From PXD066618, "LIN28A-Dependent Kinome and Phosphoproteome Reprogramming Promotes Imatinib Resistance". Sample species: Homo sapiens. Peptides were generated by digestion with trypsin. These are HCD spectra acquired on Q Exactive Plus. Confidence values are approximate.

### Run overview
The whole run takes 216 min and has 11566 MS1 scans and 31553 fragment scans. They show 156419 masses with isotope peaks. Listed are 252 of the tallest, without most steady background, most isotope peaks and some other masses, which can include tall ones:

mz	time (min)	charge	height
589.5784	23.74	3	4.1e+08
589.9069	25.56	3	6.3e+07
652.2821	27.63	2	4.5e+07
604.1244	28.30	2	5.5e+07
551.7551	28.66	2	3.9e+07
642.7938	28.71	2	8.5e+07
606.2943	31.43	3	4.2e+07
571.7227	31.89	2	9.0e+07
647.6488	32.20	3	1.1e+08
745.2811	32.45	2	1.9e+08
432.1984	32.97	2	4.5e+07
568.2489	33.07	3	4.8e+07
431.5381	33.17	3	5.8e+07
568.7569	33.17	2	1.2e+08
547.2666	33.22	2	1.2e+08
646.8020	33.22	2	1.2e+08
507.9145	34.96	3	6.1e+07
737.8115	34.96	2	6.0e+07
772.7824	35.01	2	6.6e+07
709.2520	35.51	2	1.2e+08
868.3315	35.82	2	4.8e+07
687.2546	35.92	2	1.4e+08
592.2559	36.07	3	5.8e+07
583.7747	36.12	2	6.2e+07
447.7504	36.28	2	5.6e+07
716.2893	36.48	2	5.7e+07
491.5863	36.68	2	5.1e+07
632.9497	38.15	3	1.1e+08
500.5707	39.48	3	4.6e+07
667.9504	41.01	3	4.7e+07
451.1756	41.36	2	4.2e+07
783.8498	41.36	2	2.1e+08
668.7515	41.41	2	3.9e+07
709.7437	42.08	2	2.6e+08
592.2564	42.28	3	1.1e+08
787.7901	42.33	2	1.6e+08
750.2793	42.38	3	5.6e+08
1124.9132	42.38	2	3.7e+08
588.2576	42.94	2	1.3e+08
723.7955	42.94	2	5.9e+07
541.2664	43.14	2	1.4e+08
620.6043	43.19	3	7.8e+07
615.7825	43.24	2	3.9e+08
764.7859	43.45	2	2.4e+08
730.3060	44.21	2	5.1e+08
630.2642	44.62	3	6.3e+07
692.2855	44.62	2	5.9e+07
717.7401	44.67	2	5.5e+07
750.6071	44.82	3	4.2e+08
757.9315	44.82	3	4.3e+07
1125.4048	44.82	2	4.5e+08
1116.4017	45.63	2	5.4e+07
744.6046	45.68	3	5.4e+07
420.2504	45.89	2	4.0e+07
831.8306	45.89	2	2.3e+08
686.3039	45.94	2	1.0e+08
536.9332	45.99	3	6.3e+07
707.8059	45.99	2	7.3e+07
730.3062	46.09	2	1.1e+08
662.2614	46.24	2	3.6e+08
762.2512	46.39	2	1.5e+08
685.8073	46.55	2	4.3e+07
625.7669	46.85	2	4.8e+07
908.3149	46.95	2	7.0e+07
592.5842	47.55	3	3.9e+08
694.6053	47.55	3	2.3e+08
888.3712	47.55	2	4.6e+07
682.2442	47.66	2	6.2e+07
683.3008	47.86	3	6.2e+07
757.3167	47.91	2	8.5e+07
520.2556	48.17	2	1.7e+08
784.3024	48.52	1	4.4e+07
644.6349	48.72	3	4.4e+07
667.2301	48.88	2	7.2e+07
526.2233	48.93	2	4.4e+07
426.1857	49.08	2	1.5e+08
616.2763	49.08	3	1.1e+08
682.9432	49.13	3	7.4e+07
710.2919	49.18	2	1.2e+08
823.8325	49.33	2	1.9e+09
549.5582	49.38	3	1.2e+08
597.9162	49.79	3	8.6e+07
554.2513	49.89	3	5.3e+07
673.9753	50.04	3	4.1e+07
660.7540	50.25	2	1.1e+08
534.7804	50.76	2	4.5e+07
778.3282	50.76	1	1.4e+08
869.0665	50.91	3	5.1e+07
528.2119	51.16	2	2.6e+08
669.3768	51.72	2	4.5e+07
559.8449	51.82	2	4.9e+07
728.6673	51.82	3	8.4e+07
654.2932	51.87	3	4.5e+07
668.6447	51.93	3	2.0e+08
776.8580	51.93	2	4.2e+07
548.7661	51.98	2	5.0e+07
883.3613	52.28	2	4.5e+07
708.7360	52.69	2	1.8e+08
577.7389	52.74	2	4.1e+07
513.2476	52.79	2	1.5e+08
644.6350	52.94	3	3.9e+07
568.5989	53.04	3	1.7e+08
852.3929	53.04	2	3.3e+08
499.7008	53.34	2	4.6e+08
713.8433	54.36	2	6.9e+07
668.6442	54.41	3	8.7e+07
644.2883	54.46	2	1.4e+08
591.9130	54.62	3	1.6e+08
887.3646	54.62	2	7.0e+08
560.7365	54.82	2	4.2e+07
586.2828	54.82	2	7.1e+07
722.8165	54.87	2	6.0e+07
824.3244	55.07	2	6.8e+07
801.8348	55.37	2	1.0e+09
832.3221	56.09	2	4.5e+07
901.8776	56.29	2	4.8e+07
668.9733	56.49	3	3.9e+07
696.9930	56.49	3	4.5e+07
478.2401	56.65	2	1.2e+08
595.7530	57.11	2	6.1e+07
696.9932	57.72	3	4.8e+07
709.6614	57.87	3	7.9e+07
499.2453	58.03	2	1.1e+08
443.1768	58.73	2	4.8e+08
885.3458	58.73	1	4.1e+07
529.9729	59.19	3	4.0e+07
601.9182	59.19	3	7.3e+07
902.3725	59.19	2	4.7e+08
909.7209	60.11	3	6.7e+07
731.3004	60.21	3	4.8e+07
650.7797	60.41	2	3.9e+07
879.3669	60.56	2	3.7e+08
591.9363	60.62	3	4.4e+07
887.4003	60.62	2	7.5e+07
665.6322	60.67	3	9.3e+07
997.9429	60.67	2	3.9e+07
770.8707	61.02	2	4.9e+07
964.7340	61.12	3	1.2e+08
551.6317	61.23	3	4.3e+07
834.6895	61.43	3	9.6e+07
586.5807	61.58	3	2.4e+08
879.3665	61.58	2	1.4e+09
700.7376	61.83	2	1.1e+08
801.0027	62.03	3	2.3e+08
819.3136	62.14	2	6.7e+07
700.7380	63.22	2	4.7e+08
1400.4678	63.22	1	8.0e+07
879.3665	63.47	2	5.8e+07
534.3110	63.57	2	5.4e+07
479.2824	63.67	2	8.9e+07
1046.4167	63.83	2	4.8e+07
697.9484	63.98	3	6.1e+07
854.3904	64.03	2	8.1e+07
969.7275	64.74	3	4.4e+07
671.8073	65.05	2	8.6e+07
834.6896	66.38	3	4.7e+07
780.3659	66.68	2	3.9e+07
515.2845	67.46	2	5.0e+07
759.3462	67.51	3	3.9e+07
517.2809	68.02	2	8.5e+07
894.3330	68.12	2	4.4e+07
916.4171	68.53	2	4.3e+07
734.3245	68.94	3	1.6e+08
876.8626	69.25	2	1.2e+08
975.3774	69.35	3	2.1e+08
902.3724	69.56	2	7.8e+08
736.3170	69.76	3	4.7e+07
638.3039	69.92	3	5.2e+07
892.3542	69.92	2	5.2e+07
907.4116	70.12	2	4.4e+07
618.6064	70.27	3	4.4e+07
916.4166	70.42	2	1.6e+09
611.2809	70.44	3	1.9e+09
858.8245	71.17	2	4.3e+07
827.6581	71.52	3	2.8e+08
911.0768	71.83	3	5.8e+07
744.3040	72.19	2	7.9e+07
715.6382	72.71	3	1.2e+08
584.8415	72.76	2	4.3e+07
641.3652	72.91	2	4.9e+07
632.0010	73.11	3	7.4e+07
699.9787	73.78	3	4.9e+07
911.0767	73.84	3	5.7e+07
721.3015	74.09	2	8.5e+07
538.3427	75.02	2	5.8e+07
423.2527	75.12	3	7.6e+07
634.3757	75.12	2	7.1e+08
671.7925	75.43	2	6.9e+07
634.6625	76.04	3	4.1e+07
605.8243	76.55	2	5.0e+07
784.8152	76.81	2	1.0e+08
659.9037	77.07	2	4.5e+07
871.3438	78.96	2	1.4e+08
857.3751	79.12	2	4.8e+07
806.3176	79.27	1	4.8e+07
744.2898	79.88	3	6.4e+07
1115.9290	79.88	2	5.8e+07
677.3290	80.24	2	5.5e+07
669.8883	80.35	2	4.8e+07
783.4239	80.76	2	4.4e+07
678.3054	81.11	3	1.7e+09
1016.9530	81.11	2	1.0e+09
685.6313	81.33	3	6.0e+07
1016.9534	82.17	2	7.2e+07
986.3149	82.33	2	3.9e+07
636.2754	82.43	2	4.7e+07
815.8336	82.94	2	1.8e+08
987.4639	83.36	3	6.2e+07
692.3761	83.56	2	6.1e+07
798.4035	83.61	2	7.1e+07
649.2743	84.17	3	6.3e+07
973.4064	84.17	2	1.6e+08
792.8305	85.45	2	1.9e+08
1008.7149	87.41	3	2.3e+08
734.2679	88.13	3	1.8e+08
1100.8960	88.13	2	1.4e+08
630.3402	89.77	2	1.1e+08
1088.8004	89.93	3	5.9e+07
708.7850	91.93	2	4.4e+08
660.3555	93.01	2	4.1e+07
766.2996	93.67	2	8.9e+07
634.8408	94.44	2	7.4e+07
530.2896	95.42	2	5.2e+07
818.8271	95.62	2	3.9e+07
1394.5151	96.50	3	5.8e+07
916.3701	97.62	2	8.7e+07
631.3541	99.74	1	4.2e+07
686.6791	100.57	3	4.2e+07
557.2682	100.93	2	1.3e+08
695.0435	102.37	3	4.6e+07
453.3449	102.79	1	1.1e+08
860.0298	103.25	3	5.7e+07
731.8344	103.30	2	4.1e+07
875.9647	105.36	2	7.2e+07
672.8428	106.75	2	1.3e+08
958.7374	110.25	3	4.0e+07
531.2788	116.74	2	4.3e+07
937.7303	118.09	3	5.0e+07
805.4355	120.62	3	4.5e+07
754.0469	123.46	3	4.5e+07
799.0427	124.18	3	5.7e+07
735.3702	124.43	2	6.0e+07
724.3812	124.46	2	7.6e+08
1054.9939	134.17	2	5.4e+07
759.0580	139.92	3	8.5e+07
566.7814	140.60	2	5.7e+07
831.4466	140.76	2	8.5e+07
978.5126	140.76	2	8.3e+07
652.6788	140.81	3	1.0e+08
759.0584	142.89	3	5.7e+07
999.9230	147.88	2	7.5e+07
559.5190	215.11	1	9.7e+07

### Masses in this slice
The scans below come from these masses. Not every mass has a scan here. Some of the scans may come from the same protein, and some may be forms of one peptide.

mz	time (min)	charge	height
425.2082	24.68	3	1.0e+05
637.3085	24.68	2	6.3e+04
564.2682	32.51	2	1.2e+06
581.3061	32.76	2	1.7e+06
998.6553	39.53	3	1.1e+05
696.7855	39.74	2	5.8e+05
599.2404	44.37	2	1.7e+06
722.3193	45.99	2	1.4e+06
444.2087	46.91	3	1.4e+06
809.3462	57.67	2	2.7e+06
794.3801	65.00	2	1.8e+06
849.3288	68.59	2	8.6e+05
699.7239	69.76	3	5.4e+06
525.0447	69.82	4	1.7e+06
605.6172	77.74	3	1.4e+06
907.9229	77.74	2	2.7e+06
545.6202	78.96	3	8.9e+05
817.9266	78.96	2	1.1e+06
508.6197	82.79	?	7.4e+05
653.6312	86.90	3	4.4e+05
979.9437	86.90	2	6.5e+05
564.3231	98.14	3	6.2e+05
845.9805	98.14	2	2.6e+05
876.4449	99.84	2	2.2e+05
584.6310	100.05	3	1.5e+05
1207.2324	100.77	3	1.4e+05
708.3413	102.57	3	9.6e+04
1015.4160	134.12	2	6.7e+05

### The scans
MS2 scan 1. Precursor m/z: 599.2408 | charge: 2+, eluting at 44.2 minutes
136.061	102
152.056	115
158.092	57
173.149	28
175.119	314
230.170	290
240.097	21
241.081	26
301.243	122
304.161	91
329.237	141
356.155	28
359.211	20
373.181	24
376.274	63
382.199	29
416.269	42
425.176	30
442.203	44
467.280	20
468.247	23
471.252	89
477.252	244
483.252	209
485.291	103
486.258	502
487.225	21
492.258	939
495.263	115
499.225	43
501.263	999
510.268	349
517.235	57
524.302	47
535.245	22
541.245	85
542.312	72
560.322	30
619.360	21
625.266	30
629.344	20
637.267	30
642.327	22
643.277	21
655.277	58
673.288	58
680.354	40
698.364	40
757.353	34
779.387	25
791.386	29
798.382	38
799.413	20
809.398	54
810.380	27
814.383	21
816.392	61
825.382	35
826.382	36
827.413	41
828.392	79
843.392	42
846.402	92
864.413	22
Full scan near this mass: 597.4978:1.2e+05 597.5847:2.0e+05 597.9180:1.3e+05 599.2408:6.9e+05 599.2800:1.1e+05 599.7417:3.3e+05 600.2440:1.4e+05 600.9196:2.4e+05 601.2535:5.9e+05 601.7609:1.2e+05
Annotated peaks:
y1 175.12
y2 304.16
b1 329.24
b2 416.27
y1-NH3 158.09
y3-H3PO4 373.18
y5-H3PO4 517.24
b3-H3PO4 485.29
b4-H3PO4 542.31
b5-H3PO4 629.34
a1 301.24
tag ion 230.17
Top candidate: (+229.16)-VSS(+79.97)GSS(+79.97)ER
Estimated probability: 0.90
Alternative assignments: none

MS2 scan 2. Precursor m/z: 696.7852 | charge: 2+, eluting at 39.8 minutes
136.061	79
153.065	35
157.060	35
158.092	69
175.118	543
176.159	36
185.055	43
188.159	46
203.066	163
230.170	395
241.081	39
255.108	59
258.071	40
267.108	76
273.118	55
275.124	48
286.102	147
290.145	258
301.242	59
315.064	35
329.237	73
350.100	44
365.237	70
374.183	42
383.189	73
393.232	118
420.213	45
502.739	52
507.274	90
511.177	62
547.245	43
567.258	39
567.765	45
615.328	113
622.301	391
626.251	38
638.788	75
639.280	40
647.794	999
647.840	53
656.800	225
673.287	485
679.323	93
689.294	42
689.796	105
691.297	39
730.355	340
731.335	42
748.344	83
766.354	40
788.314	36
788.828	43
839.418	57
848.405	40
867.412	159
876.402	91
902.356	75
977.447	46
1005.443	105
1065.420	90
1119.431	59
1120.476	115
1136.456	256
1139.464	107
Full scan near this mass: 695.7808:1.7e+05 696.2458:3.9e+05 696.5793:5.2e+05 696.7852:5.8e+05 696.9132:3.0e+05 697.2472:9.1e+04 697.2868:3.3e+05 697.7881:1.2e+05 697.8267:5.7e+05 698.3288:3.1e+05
Annotated peaks:
y1 175.12
y2 290.15
y4 547.25
b1 393.23
b2 507.27
b3 622.30
b4 679.32
y1-NH3 158.09
y2-NH3 273.12
y6-H3PO4 673.29
y7-H3PO4 788.31
y8-H3PO4 902.36
b5-H3PO4 748.34
b6-H3PO4 876.40
b7-H3PO4 1005.44
b8-H3PO4 1120.48
a1 365.24
parent-H3PO4 2+ 647.79
tag ion 230.17
Top candidate: (+229.16)-YNDGS(+79.97)QEDR
Estimated probability: 0.99
Alternative assignments: none

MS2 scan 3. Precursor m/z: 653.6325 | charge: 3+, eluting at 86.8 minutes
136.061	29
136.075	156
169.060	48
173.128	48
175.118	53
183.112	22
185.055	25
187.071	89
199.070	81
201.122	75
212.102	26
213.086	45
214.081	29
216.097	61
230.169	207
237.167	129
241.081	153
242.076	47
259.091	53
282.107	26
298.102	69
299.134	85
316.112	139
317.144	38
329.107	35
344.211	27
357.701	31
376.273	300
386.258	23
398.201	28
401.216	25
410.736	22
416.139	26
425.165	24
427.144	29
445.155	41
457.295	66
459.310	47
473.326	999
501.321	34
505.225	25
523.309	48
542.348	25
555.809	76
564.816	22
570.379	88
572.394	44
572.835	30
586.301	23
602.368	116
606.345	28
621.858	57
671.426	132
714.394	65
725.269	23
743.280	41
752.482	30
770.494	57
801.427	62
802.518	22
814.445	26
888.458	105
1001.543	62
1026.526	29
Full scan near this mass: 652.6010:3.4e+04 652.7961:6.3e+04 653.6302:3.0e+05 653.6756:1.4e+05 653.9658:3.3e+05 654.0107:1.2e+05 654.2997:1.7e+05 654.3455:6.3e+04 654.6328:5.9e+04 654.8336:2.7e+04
Annotated peaks:
y1 376.27
y2 473.33
y2 2+ 237.17
b2 259.09
b3 316.11
b4 445.16
y5-H3PO4 714.39
y5-H3PO4 2+ 357.70
y6-H3PO4 801.43
y6-H3PO4 2+ 401.22
y7-H3PO4 888.46
y8-H3PO4 1001.54
b2-H2O 241.08
b3-H2O 298.10
b4-H2O 427.14
b7-H2O 743.28
int. EG-H2O 169.06
int. TV-CO 173.13
int. TV-H2O 183.11
int. EG 187.07
int. TV 201.12
int. DP 213.09
int. SQ 216.10
int. SQT-H2O 299.13
int. SQT 317.14
tag ion 230.17
Top candidate: (+42.01)-SEGESQTVLSSGS(+79.97)DPK(+229.16)
Estimated probability: 0.95
Alternative assignments: none

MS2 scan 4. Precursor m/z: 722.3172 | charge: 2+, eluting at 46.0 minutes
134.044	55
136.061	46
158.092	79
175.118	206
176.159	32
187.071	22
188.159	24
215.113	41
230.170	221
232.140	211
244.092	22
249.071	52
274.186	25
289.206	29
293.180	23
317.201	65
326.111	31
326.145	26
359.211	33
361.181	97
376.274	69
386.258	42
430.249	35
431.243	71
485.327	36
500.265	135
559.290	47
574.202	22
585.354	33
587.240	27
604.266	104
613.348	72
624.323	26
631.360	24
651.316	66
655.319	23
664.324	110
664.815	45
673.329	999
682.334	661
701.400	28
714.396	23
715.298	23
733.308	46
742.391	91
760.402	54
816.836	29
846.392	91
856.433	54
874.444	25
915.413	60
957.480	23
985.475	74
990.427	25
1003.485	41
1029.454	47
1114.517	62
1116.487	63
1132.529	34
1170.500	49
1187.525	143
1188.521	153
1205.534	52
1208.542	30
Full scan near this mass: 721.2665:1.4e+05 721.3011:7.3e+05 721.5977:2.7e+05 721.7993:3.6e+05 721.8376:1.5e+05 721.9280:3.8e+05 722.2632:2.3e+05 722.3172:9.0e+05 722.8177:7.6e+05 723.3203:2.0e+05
Annotated peaks:
y1 175.12
y2 232.14
y3 361.18
y5 604.27
y6 733.31
y7 846.39
b1 317.20
b2 431.24
y1-NH3 158.09
y2-NH3 215.11
y5-NH3 587.24
y6-H2O 715.30
y8-H3PO4 915.41
y9-H3PO4 1029.45
b3-H3PO4 500.27
b4-H3PO4 613.35
b5-H3PO4 742.39
b6-H3PO4 856.43
b7-H3PO4 985.48
b8-H3PO4 1114.52
a1 289.21
parent-H3PO4 2+ 673.33
int. EG 187.07
int. EN 244.09
tag ion 230.17
Top candidate: (+229.16)-SNS(+79.97)LENEEGR
Estimated probability: 0.99
Alternative assignments: none

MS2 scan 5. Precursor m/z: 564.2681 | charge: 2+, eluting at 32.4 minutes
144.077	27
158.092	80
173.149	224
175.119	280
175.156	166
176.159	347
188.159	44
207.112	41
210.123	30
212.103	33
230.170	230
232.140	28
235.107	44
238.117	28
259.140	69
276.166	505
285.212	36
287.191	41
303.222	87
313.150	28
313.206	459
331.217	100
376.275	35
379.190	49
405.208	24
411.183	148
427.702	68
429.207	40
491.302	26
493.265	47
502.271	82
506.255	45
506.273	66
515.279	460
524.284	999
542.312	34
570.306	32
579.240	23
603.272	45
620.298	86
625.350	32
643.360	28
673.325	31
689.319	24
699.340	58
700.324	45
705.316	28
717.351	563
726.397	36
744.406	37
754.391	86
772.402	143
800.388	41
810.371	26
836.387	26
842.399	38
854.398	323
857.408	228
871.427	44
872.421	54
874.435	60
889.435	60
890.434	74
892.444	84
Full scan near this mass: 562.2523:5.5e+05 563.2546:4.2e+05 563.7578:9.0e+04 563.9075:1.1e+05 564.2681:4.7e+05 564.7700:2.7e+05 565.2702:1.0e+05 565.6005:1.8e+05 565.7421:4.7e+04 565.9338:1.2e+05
Annotated peaks:
y1 175.12
y2 276.17
y3 405.21
y4 506.26
y5 620.30
y6 717.35
b1 411.18
y1-NH3 158.09
y2-NH3 259.14
y5-NH3 603.27
y6-H2O 699.34
y6-NH3 700.32
b4-H3PO4 625.35
b4-H2O 705.32
b5-H3PO4 754.39
parent-H3PO4 2+ 515.28
int. PNT 313.15
tag ion 230.17
Top candidate: (+229.16)-T(+79.97)PNTETR
Estimated probability: 0.99
Alternative assignments: none

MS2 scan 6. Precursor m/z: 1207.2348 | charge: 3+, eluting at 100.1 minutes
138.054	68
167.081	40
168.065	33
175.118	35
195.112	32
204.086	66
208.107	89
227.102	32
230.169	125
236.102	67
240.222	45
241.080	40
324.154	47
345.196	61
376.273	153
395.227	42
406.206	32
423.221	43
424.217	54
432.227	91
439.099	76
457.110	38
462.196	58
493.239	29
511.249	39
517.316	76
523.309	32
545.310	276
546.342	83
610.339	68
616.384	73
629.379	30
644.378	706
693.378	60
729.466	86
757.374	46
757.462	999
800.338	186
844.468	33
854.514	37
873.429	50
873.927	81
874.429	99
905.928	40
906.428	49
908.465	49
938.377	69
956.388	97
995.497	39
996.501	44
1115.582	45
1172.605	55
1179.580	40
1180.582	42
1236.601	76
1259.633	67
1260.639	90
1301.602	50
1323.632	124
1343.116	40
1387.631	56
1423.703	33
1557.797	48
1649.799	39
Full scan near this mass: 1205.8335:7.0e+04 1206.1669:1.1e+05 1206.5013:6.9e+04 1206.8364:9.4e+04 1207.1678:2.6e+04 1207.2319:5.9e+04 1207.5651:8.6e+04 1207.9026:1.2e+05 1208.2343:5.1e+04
Annotated peaks:
y1 376.27
y2 523.31
y3 610.34
y4 757.37
y11 1387.63
b1 345.20
b2 432.23
b3 545.31
b4 644.38
b5 757.46
b6 854.51
b9 1260.64
y3-CH4SO 546.34
y4-CH4SO 693.38
y6-CH4SO 908.47
y7-CH4SO 995.50
y9-CH4SO 1179.58
y10-CH4SO 1236.60
y11-CH4SO 1323.63
a3 517.32
a4 616.38
a5 729.47
int. PP 195.11
int. PE 227.10
int. PPE 324.15
int. PPEV 423.22
tag ion 230.17
y7-CH4SO isotope 996.50
y9-CH4SO isotope 1180.58
Top candidate: (+229.16)-DSLVLPPT(+79.97)QSSSDSSPPEVSGPSSSQM(+15.99)SM(+15.99)K(+229.16)
Estimated probability: 0.35
Alternative assignments: (+229.16)-DSLVLPPTQSSSDSS(+79.97)PPEVSGPSSSQM(+15.99)SM(+15.99)K(+229.16) 0.25; (+229.16)-DSLVLPPTQSSSDS(+79.97)SPPEVSGPSSSQM(+15.99)SM(+15.99)K(+229.16) 0.05; (+229.16)-DSLVLPPTQSS(+79.97)SDSSPPEVSGPSSSQM(+15.99)SM(+15.99)K(+229.16) 0.05; something else 0.30
Positional isomers that this scan does not fully resolve.

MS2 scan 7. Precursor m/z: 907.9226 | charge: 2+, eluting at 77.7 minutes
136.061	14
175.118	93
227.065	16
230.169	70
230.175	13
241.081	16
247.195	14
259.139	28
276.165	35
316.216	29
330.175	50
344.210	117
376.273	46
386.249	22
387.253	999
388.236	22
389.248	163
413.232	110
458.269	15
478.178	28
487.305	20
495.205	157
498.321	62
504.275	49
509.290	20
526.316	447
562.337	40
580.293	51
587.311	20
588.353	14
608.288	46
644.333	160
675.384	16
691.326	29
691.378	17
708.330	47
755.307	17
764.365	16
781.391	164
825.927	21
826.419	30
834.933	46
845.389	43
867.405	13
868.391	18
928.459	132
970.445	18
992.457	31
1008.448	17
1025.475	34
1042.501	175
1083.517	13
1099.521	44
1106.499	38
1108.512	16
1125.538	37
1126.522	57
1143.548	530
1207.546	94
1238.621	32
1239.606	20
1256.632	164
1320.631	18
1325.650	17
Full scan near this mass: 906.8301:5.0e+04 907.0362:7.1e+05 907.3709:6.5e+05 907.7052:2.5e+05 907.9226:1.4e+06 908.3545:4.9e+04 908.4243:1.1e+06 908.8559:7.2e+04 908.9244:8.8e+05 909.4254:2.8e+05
Annotated peaks:
y1 175.12
y2 276.17
y3 389.25
y4 504.28
y6 708.33
y7 845.39
y8 992.46
y9 1106.50
y10 1207.55
y11 1320.63
b1 344.21
b2 495.21
b3 608.29
b6 970.45
y2-NH3 259.14
y5-CH4SO 587.31
y6-CH4SO 644.33
y7-CH4SO 781.39
y8-CH4SO 928.46
y9-CH4SO 1042.50
y10-CH4SO 1143.55
y11-CH4SO 1256.63
b2-NH3 478.18
b4-H2O 691.33
a1 316.22
a3 580.29
tag ion 230.17
Top candidate: (+229.16)-NC(+47.98)LTNFHGM(+15.99)DLTR
Estimated probability: 0.90
Alternative assignments: none

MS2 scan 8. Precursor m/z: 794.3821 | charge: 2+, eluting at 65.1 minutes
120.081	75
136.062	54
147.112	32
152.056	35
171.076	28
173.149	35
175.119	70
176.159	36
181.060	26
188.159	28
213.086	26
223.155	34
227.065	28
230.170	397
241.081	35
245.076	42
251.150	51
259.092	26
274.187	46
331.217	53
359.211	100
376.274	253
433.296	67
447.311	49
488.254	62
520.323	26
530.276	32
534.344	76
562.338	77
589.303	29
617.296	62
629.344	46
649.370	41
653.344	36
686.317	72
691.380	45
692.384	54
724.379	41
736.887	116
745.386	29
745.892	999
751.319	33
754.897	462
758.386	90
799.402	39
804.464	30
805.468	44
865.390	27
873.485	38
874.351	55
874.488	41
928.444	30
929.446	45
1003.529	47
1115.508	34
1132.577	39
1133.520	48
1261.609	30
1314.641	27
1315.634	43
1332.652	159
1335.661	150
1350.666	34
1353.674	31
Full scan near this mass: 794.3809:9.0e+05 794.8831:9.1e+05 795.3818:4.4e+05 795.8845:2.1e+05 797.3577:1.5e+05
Annotated peaks:
y1 376.27
y3 562.34
y4 691.38
y5 804.46
b1 359.21
b2 488.25
b3 617.30
y6-H3PO4 873.49
b4-H3PO4 686.32
b5-H3PO4 799.40
b6-H3PO4 928.44
a1 331.22
a3 589.30
parent-H3PO4 2+ 745.39
tag ion 230.17
y6-H3PO4 isotope 874.49
Top candidate: (+229.16)-EEES(+79.97)IEGEK(+229.16)
Estimated probability: 0.98
Alternative assignments: none

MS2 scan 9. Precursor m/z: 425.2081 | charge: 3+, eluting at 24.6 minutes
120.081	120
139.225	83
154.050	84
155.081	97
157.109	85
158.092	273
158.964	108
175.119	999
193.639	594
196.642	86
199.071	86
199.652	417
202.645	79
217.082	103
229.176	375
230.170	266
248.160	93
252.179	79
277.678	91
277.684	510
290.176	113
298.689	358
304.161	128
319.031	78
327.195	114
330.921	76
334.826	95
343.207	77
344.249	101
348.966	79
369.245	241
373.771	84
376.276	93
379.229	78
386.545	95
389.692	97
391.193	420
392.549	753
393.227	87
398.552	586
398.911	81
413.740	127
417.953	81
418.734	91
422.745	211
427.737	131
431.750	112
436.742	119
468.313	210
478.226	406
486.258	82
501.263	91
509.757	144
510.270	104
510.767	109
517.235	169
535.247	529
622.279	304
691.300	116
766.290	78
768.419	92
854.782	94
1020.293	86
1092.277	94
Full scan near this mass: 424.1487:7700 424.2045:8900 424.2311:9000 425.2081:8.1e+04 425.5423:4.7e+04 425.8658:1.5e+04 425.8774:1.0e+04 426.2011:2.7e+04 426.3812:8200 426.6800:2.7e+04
Annotated peaks:
y1 175.12
y2 304.16
y3 391.19
y4 478.23
y5 535.25
y6 622.28
b1 2+ 193.64
y1-H2O 157.11
y1-NH3 158.09
y5-H2O 517.24
y7-H3PO4 691.30
b2-NH3 468.31
b3-H3PO4 2+ 277.68
b5-H2O 2+ 389.69
b6-H3PO4 2+ 393.23
b7-H3PO4 2+ 436.74
b8-H3PO4 2+ 501.26
parent-H3PO4 3+ 392.55
int. SE-H2O 199.07
int. SE 217.08
tag ion 230.17
Top candidate: (+229.16)-RVS(+79.97)SGSSER
Estimated probability: 0.99
Alternative assignments: none

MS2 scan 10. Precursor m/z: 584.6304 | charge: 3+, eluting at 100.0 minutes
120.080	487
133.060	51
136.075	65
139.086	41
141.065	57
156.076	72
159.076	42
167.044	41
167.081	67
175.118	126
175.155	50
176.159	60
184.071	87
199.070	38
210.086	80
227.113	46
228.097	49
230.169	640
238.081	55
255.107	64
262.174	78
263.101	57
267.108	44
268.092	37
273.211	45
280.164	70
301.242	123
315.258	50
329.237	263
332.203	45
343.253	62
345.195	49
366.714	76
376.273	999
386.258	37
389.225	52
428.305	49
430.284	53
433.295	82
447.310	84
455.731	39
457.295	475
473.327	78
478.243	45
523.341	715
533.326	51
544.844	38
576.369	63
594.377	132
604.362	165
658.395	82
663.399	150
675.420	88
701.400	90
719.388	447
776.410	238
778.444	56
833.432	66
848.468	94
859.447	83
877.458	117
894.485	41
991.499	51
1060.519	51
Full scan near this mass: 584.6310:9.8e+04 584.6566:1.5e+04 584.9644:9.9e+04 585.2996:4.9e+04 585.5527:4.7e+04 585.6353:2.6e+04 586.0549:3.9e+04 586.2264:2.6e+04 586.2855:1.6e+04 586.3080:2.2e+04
Annotated peaks:
y1 376.27
y2 523.34
y2 2+ 262.17
y3 594.38
b1 329.24
b2 457.30
b3 604.36
b4 719.39
b5 776.41
b6 877.46
b7 991.50
y4-H3PO4 663.40
y4-H3PO4 2+ 332.20
y5-H3PO4 2+ 389.23
b6-H2O 859.45
b8-H3PO4 1060.52
a1 301.24
a3 576.37
int. GT-H2O 141.07
int. GT 159.08
int. FD 263.10
imm(F) 120.08
tag ion 230.17
Top candidate: (+229.16)-VQFDGTNS(+79.97)AFK(+229.16)
Estimated probability: 0.99
Alternative assignments: none

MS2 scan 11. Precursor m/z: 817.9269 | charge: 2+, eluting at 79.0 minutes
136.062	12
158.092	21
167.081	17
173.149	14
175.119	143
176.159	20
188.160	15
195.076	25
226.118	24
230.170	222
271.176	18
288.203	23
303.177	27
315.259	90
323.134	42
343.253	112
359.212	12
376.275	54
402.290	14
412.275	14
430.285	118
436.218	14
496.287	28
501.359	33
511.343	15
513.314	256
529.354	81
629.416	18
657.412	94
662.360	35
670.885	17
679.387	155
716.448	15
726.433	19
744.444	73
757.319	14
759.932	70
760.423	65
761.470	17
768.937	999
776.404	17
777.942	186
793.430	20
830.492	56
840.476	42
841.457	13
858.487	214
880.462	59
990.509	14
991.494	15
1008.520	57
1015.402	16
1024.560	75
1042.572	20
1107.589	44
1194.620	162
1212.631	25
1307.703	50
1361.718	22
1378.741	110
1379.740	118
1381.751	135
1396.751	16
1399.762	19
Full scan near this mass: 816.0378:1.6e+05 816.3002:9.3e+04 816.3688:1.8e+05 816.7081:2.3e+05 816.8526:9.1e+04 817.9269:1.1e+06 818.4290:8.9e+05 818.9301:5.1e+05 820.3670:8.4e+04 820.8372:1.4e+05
Annotated peaks:
y1 175.12
y2 288.20
y4 513.31
b1 343.25
b2 430.29
b3 529.35
b4 657.41
b5 744.44
b6 858.49
y1-NH3 158.09
y2-NH3 271.18
y4-NH3 496.29
y6-H3PO4 679.39
y7-H3PO4 793.43
y8-H3PO4 880.46
y9-H3PO4 1008.52
y10-H3PO4 1107.59
y11-H3PO4 1194.62
b2-H2O 412.28
b3-H2O 511.34
b5-H2O 726.43
b6-H2O 840.48
b6-NH3 841.46
b8-H3PO4 1024.56
a1 315.26
a2 402.29
a3 501.36
a4 629.42
a5 716.45
a6 830.49
parent-H3PO4 2+ 768.94
int. PQ 226.12
tag ion 230.17
Top candidate: (+229.16)-LSVQSNPS(+79.97)PQLR
Estimated probability: 0.99
Alternative assignments: none

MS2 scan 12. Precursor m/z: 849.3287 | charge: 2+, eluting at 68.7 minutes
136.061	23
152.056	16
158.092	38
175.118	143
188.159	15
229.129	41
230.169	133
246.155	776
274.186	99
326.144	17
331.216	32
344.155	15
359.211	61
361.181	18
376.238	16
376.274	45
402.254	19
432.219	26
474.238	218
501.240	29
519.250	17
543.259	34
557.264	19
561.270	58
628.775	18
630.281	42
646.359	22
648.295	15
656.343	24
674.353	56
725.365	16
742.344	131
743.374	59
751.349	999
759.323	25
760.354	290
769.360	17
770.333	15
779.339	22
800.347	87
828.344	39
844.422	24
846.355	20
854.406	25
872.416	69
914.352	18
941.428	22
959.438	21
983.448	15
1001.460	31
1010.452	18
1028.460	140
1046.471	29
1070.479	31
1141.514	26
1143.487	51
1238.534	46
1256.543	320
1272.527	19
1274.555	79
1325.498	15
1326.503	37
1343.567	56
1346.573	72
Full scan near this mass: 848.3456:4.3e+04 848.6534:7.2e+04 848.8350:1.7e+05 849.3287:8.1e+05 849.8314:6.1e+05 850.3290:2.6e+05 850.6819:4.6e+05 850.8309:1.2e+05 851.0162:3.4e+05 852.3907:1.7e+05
Annotated peaks:
y1 175.12
y2 246.16
y3 361.18
y4 432.22
b1 359.21
b2 474.24
b3 561.27
b4 674.35
y1-NH3 158.09
y2-NH3 229.13
y3-NH3 344.16
y5-H3PO4 501.24
y6-H3PO4 630.28
y7-H3PO4 759.32
b3-H2O 543.26
b4-H2O 656.34
b5-H3PO4 743.37
b6-H3PO4 872.42
b7-H3PO4 1001.46
a1 331.22
a4 646.36
tag ion 230.17
Top candidate: (+229.16)-EDSLS(+79.97)EES(+79.97)ADAR
Estimated probability: 0.55
Alternative assignments: (+229.16)-EDS(+79.97)LSEES(+79.97)ADAR 0.45
Positional isomers that this scan does not fully resolve.

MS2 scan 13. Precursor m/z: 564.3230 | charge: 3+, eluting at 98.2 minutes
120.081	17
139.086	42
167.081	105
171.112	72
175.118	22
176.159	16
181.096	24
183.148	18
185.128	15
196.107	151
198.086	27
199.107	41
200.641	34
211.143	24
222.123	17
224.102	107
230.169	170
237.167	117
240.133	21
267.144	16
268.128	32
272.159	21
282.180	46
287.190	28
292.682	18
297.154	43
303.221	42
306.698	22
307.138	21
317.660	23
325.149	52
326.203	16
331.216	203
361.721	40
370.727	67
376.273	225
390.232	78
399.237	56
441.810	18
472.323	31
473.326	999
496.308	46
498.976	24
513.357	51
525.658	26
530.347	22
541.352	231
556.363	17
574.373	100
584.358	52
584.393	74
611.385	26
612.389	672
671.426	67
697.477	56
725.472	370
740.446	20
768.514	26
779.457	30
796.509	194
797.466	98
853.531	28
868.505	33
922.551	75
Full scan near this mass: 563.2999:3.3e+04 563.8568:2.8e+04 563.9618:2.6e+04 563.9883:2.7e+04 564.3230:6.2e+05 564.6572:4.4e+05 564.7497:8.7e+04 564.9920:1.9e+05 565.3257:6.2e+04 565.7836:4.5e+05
Annotated peaks:
y1 376.27
y2 473.33
y2 2+ 237.17
y3 574.37
y4 671.43
b1 331.22
b3 541.35
b4 612.39
b5 725.47
b6 796.51
b7 853.53
y3-H2O 556.36
y5-H3PO4 740.45
y5-H3PO4 2+ 370.73
y6-H3PO4 797.47
y6-H3PO4 2+ 399.24
y7-H3PO4 868.51
b8-H3PO4 922.55
a1 303.22
a3 513.36
a4 584.39
a5 697.48
a6 768.51
int. PT-CO 171.11
int. PT-H2O 181.10
int. PL-CO 183.15
int. LA 185.13
int. PT 199.11
int. PL 211.14
int. PLA 282.18
tag ion 230.17
Top candidate: (+229.16)-TPLALAGS(+79.97)PTPK(+229.16)
Estimated probability: 0.99
Alternative assignments: none

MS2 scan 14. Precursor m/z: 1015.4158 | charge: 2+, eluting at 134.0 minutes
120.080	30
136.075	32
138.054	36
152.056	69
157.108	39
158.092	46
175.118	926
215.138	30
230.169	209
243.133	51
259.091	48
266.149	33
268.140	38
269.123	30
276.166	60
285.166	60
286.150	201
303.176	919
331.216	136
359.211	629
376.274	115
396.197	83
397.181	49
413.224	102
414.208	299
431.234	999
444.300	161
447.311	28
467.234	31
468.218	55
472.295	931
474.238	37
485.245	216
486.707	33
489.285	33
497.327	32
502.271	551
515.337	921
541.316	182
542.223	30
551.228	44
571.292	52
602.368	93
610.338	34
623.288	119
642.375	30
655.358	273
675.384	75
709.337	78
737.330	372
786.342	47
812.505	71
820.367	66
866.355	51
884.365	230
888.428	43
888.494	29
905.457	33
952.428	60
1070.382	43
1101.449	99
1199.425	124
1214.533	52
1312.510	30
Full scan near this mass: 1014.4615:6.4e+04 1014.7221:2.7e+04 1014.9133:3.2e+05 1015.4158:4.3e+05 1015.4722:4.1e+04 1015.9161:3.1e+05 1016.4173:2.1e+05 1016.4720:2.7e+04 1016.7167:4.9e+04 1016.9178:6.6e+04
Annotated peaks:
b1 359.21
b2 474.24
b7 1070.38
b8 1199.43
b9 1312.51
b5-H3PO4 786.34
b8-H3PO4 1101.45
b9-H3PO4 1214.53
a1 331.22
tag ion 230.17
Top candidate: (+229.16)-EDNS(+79.97)EGEEILEEVGGD
Estimated probability: 0.65
Alternative assignments: something else 0.35

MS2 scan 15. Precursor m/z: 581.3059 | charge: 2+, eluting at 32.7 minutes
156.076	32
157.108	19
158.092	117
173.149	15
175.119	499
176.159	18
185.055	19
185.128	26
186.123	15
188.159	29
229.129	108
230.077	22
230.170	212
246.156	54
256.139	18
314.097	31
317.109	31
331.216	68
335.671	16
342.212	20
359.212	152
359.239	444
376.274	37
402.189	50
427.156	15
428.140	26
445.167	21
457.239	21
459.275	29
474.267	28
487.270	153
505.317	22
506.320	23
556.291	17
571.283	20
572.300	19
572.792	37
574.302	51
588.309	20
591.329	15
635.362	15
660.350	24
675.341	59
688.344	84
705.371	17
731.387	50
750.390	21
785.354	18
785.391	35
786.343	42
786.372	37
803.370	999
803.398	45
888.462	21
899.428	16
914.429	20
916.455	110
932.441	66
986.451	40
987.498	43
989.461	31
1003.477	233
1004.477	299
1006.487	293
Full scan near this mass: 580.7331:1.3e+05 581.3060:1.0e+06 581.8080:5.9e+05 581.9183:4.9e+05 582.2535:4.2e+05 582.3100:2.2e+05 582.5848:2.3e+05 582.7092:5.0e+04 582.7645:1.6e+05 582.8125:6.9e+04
Annotated peaks:
y1 175.12
y2 246.16
y3 359.24
y4 474.27
y5 588.31
y6 675.34
y7 803.40
b1 359.21
b2 487.27
b3 574.30
b4 688.34
b5 803.37
b6 916.46
b7 987.50
y1-H2O 157.11
y1-NH3 158.09
y2-NH3 229.13
y3-NH3 342.21
y4-NH3 457.24
y5-NH3 571.28
y7-H2O 785.39
y7-NH3 786.37
b3-H2O 556.29
b5-H2O 785.35
b5-NH3 786.34
b6-NH3 899.43
a1 331.22
a2 459.28
a4 660.35
a6 888.46
parent-H2O 2+ 572.30
parent-NH3 2+ 572.79
int. IA 185.13
int. ND 230.08
int. SND 317.11
int. QSND 445.17
tag ion 230.17
Top candidate: (+229.16)-EQSNDIAR
Estimated probability: 0.99
Alternative assignments: none

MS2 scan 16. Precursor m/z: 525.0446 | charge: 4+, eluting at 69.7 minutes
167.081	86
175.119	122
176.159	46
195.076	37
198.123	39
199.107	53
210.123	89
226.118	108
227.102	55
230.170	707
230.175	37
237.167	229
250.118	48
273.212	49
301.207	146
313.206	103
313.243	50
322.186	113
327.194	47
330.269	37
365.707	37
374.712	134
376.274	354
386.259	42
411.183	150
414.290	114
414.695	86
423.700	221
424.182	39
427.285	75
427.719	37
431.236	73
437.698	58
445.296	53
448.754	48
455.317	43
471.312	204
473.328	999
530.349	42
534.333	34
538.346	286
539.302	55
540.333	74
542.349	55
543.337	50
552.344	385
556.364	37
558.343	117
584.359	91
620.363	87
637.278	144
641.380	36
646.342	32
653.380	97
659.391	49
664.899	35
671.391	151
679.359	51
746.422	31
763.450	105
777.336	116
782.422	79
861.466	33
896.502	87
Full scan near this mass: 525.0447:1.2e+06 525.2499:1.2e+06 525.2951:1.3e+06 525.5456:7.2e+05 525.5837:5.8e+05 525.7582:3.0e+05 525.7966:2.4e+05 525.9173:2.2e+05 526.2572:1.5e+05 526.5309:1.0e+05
Annotated peaks:
y1 376.27
y2 473.33
y2 2+ 237.17
b1 301.21
b2 414.29
b3 471.31
b4 558.34
b5 659.39
b6 746.42
b7 2+ 552.34
b9 2+ 664.90
y2-H2O 455.32
y3-H3PO4 542.35
y4-H3PO4 671.39
y6-H3PO4 896.50
y6-H3PO4 2+ 448.75
b4-H2O 540.33
b5-H2O 641.38
b7-H2O 2+ 543.34
a1 273.21
a4 530.35
int. PQ-CO 198.12
int. PQ 226.12
int. SK(+229.16)-H2O 427.29
int. SK(+229.16) 445.30
tag ion 230.17
Top candidate: (+229.16)-AIGSTSK(+229.16)PQES(+79.97)PK(+229.16)
Estimated probability: 0.99
Alternative assignments: none

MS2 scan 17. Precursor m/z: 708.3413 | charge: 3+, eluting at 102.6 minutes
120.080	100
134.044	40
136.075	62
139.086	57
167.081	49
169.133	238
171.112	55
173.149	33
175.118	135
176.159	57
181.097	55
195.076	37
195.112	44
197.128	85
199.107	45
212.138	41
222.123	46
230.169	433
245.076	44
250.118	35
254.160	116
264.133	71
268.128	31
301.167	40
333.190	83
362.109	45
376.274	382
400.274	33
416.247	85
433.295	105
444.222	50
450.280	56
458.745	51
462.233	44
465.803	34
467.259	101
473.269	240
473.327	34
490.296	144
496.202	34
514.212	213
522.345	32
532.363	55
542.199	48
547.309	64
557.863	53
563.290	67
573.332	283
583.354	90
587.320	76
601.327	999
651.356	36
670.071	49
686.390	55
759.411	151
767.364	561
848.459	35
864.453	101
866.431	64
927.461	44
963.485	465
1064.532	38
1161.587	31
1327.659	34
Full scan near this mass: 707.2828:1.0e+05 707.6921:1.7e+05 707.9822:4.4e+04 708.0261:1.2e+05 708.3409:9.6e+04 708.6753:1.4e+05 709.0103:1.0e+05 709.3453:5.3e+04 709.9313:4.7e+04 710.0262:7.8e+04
Annotated peaks:
y1 134.04
y5 514.21
y7 767.36
y8 866.43
y9 963.49
y10 1064.53
y11 1161.59
b1 416.25
b2 473.27
b3 601.33
y5-H2O 496.20
y13-H3PO4 1327.66
b6-H3PO4 864.45
a3 573.33
int. PV-CO 169.13
int. PT-CO 171.11
int. PT-H2O 181.10
int. PP 195.11
int. PV 197.13
int. PT 199.11
int. PR 254.16
int. PPS(+79.97) 362.11
int. PVPR 450.28
int. PRPPD 563.29
tag ion 230.17
Top candidate: (+229.16)-WGQPPS(+79.97)PTPVPRPPDAD
Estimated probability: 0.98
Alternative assignments: none

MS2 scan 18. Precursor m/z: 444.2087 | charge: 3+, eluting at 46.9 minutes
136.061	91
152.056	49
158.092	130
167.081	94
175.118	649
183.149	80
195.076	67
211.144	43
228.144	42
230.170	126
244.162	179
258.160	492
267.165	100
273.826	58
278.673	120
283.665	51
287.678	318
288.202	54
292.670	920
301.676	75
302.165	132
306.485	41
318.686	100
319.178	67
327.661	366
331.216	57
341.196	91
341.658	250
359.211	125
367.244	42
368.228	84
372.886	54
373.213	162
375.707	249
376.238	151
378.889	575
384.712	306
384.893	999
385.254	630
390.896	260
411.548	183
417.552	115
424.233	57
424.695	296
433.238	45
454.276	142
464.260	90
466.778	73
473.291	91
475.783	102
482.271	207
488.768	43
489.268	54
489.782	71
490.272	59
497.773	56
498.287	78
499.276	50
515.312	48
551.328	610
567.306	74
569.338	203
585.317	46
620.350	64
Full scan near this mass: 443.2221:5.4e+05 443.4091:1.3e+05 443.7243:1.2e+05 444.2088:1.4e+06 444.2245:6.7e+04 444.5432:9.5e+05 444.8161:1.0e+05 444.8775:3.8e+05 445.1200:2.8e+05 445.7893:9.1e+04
Annotated peaks:
y1 175.12
y2 288.20
y3 385.25
b1 359.21
b2 515.31
b2 2+ 258.16
b3 2+ 341.66
y1-NH3 158.09
y3-H2O 367.24
y3-NH3 368.23
y4-H3PO4 454.28
y5-H3PO4 551.33
b2-NH3 498.29
b3-H3PO4 2+ 292.67
b4-H3PO4 2+ 341.20
b5-H3PO4 2+ 424.70
a1 331.22
parent-H3PO4 3+ 411.55
int. PL-CO 183.15
int. PL 211.14
tag ion 230.17
Top candidate: (+229.16)-ERS(+79.97)PS(+79.97)PLR
Estimated probability: 0.99
Alternative assignments: none

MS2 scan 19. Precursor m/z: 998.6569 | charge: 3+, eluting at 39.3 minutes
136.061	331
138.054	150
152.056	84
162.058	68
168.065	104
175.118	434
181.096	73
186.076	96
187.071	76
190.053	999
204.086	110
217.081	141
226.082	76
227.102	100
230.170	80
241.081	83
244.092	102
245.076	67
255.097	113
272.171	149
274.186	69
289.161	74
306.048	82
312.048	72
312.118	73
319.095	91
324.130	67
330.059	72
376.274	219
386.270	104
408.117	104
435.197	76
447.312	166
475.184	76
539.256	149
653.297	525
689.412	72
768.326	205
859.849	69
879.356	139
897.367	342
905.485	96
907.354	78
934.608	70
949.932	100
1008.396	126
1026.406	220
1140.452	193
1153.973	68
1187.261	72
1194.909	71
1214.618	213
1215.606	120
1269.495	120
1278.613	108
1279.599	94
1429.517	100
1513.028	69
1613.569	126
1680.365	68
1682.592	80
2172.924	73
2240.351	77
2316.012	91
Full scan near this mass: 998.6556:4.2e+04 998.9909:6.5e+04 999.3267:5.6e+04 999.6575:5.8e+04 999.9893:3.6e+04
Annotated peaks: nothing assigned
Top candidate: not identified

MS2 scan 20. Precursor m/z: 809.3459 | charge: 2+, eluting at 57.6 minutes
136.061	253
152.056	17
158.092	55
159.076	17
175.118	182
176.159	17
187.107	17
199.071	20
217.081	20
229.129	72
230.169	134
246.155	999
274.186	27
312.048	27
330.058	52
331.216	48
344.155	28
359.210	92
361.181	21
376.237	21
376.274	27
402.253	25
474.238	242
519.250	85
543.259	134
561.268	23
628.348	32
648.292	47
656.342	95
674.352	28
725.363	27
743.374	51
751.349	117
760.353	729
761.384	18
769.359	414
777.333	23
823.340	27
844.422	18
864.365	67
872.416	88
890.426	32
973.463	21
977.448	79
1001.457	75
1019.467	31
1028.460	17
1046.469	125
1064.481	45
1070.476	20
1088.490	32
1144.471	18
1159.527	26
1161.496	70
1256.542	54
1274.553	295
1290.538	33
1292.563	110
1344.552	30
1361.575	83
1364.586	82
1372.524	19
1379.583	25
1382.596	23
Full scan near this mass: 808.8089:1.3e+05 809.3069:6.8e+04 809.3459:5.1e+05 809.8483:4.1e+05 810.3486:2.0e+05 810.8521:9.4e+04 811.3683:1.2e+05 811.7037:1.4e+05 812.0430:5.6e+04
Annotated peaks:
y1 175.12
y2 246.16
y3 361.18
y5 519.25
y6 648.29
y7 777.33
y8 864.37
y9 977.45
b1 359.21
b2 474.24
b10 1372.52
y1-NH3 158.09
y2-NH3 229.13
y3-NH3 344.16
y10-H3PO4 1046.47
y11-H3PO4 1161.50
b3-H3PO4 543.26
b4-H3PO4 656.34
b5-H3PO4 743.37
b5-H2O 823.34
b6-H3PO4 872.42
b7-H3PO4 1001.46
b8-H3PO4 1088.49
b9-H3PO4 1159.53
b10-H3PO4 1274.55
a1 331.22
parent-H3PO4 2+ 760.35
int. SA 159.08
int. SE-H2O 199.07
int. SE 217.08
tag ion 230.17
Top candidate: (+229.16)-EDS(+79.97)LSEESADAR
Estimated probability: 0.95
Alternative assignments: none

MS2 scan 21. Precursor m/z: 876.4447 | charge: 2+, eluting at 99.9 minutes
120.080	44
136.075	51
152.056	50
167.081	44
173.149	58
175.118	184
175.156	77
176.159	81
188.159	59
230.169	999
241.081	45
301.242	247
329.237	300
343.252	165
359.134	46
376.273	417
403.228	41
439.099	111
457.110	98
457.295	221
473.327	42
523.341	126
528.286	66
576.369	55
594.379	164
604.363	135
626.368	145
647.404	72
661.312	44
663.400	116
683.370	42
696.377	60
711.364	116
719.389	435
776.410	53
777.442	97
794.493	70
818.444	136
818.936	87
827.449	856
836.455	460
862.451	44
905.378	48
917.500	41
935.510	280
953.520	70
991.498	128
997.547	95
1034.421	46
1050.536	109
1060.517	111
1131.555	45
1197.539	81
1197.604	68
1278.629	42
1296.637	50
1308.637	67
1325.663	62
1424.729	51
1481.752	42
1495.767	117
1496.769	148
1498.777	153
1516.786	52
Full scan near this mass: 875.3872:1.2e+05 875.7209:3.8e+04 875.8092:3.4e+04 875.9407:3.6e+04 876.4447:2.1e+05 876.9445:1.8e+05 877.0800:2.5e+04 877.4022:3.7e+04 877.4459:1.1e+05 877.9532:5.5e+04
Same neutral mass as scan 10, at another charge and at about the same time. Recurring here: that scan's b2, b3, b4, b5, b7, y1, y2 and y3.
Annotated peaks:
y1 376.27
y2 523.34
y3 594.38
b1 329.24
b2 457.30
b3 604.36
b4 719.39
b5 776.41
b7 991.50
y4-H3PO4 663.40
y5-H3PO4 777.44
y7-H3PO4 935.51
y8-H3PO4 1050.54
y9-H3PO4 1197.60
y10-H3PO4 1325.66
b8-H3PO4 1060.52
b9-H3PO4 1131.56
b10-H3PO4 1278.63
a1 301.24
a3 576.37
parent-H3PO4 2+ 827.45
imm(F) 120.08
tag ion 230.17
Top candidate: (+229.16)-VQFDGTNS(+79.97)AFK(+229.16)
Estimated probability: 0.99
Alternative assignments: none

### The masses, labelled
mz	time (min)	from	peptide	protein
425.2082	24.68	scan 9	(+229.16)-RVS(+79.97)SGSSER	GLYR1
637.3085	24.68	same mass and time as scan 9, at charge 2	(+229.16)-RVS(+79.97)SGSSER	GLYR1
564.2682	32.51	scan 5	(+229.16)-T(+79.97)PNTETR	CKAP2
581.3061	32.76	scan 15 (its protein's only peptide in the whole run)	(+229.16)-EQSNDIAR	CBX5 (rests on one peptide)
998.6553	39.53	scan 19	unlabelled	-
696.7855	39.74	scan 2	(+229.16)-YNDGS(+79.97)QEDR	CHD4
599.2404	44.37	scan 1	(+229.16)-VSS(+79.97)GSS(+79.97)ER	GLYR1
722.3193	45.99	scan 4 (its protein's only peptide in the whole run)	(+229.16)-SNS(+79.97)LENEEGR	TRAPPC8 (rests on one peptide)
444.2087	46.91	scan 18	(+229.16)-ERS(+79.97)PS(+79.97)PLR	CARHSP1
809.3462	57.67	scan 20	(+229.16)-EDS(+79.97)LSEESADAR	RIOK2
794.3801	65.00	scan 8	(+229.16)-EEES(+79.97)IEGEK(+229.16)	CHD4
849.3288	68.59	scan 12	(+229.16)-EDSLS(+79.97)EES(+79.97)ADAR (site uncertain)	RIOK2
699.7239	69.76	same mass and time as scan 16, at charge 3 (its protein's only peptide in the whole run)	(+229.16)-AIGSTSK(+229.16)PQES(+79.97)PK(+229.16)	XRCC1 (rests on one peptide)
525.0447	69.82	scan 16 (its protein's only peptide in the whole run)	(+229.16)-AIGSTSK(+229.16)PQES(+79.97)PK(+229.16)	XRCC1 (rests on one peptide)
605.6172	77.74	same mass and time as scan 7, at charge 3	(+229.16)-NC(+47.98)LTNFHGM(+15.99)DLTR	RPS3A
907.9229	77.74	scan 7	(+229.16)-NC(+47.98)LTNFHGM(+15.99)DLTR	RPS3A
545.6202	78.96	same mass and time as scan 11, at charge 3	(+229.16)-LSVQSNPS(+79.97)PQLR	ZC3H11A (or a close relative)
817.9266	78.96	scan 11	(+229.16)-LSVQSNPS(+79.97)PQLR	ZC3H11A (or a close relative)
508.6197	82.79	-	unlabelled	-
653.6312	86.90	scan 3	(+42.01)-SEGESQTVLSSGS(+79.97)DPK(+229.16)	NRBP1
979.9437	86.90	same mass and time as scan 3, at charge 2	(+42.01)-SEGESQTVLSSGS(+79.97)DPK(+229.16)	NRBP1
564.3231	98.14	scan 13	(+229.16)-TPLALAGS(+79.97)PTPK(+229.16)	WIZ
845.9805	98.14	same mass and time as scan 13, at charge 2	(+229.16)-TPLALAGS(+79.97)PTPK(+229.16)	WIZ
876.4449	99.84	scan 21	(+229.16)-VQFDGTNS(+79.97)AFK(+229.16)	CKAP2
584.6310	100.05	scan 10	(+229.16)-VQFDGTNS(+79.97)AFK(+229.16)	CKAP2
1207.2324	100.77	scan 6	(+229.16)-DSLVLPPT(+79.97)QSSSDSSPPEVSGPSSSQM(+15.99)SM(+15.99)K(+229.16) (only a guess)	ZC3H11A (or a close relative), if the peptide is right
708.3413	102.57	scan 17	(+229.16)-WGQPPS(+79.97)PTPVPRPPDAD	CHD4
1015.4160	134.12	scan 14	(+229.16)-EDNS(+79.97)EGEEILEEVGGD (uncertain)	CHD4, if the peptide is right

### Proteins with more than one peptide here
- Scans 1 and 9: 2 peptides of Cytokine-like nuclear factor N-PAC (GLYR1, Q49A26). These scans cover residues 146-154 of its 553 residues.
- Scans 2, 8 and 17: 3 peptides of Chromodomain-helicase-DNA-binding protein 4 (CHD4, Q14839). These scans cover residues 510-526, 1345-1353 and 1573-1581 of its 1912 residues. Scan 14 may belong here too.
- Scans 5, 10 and 21: 2 peptides of Cytoskeleton-associated protein 2 (CKAP2, Q8WWK9). These scans cover residues 579-585 and 607-617 of its 683 residues.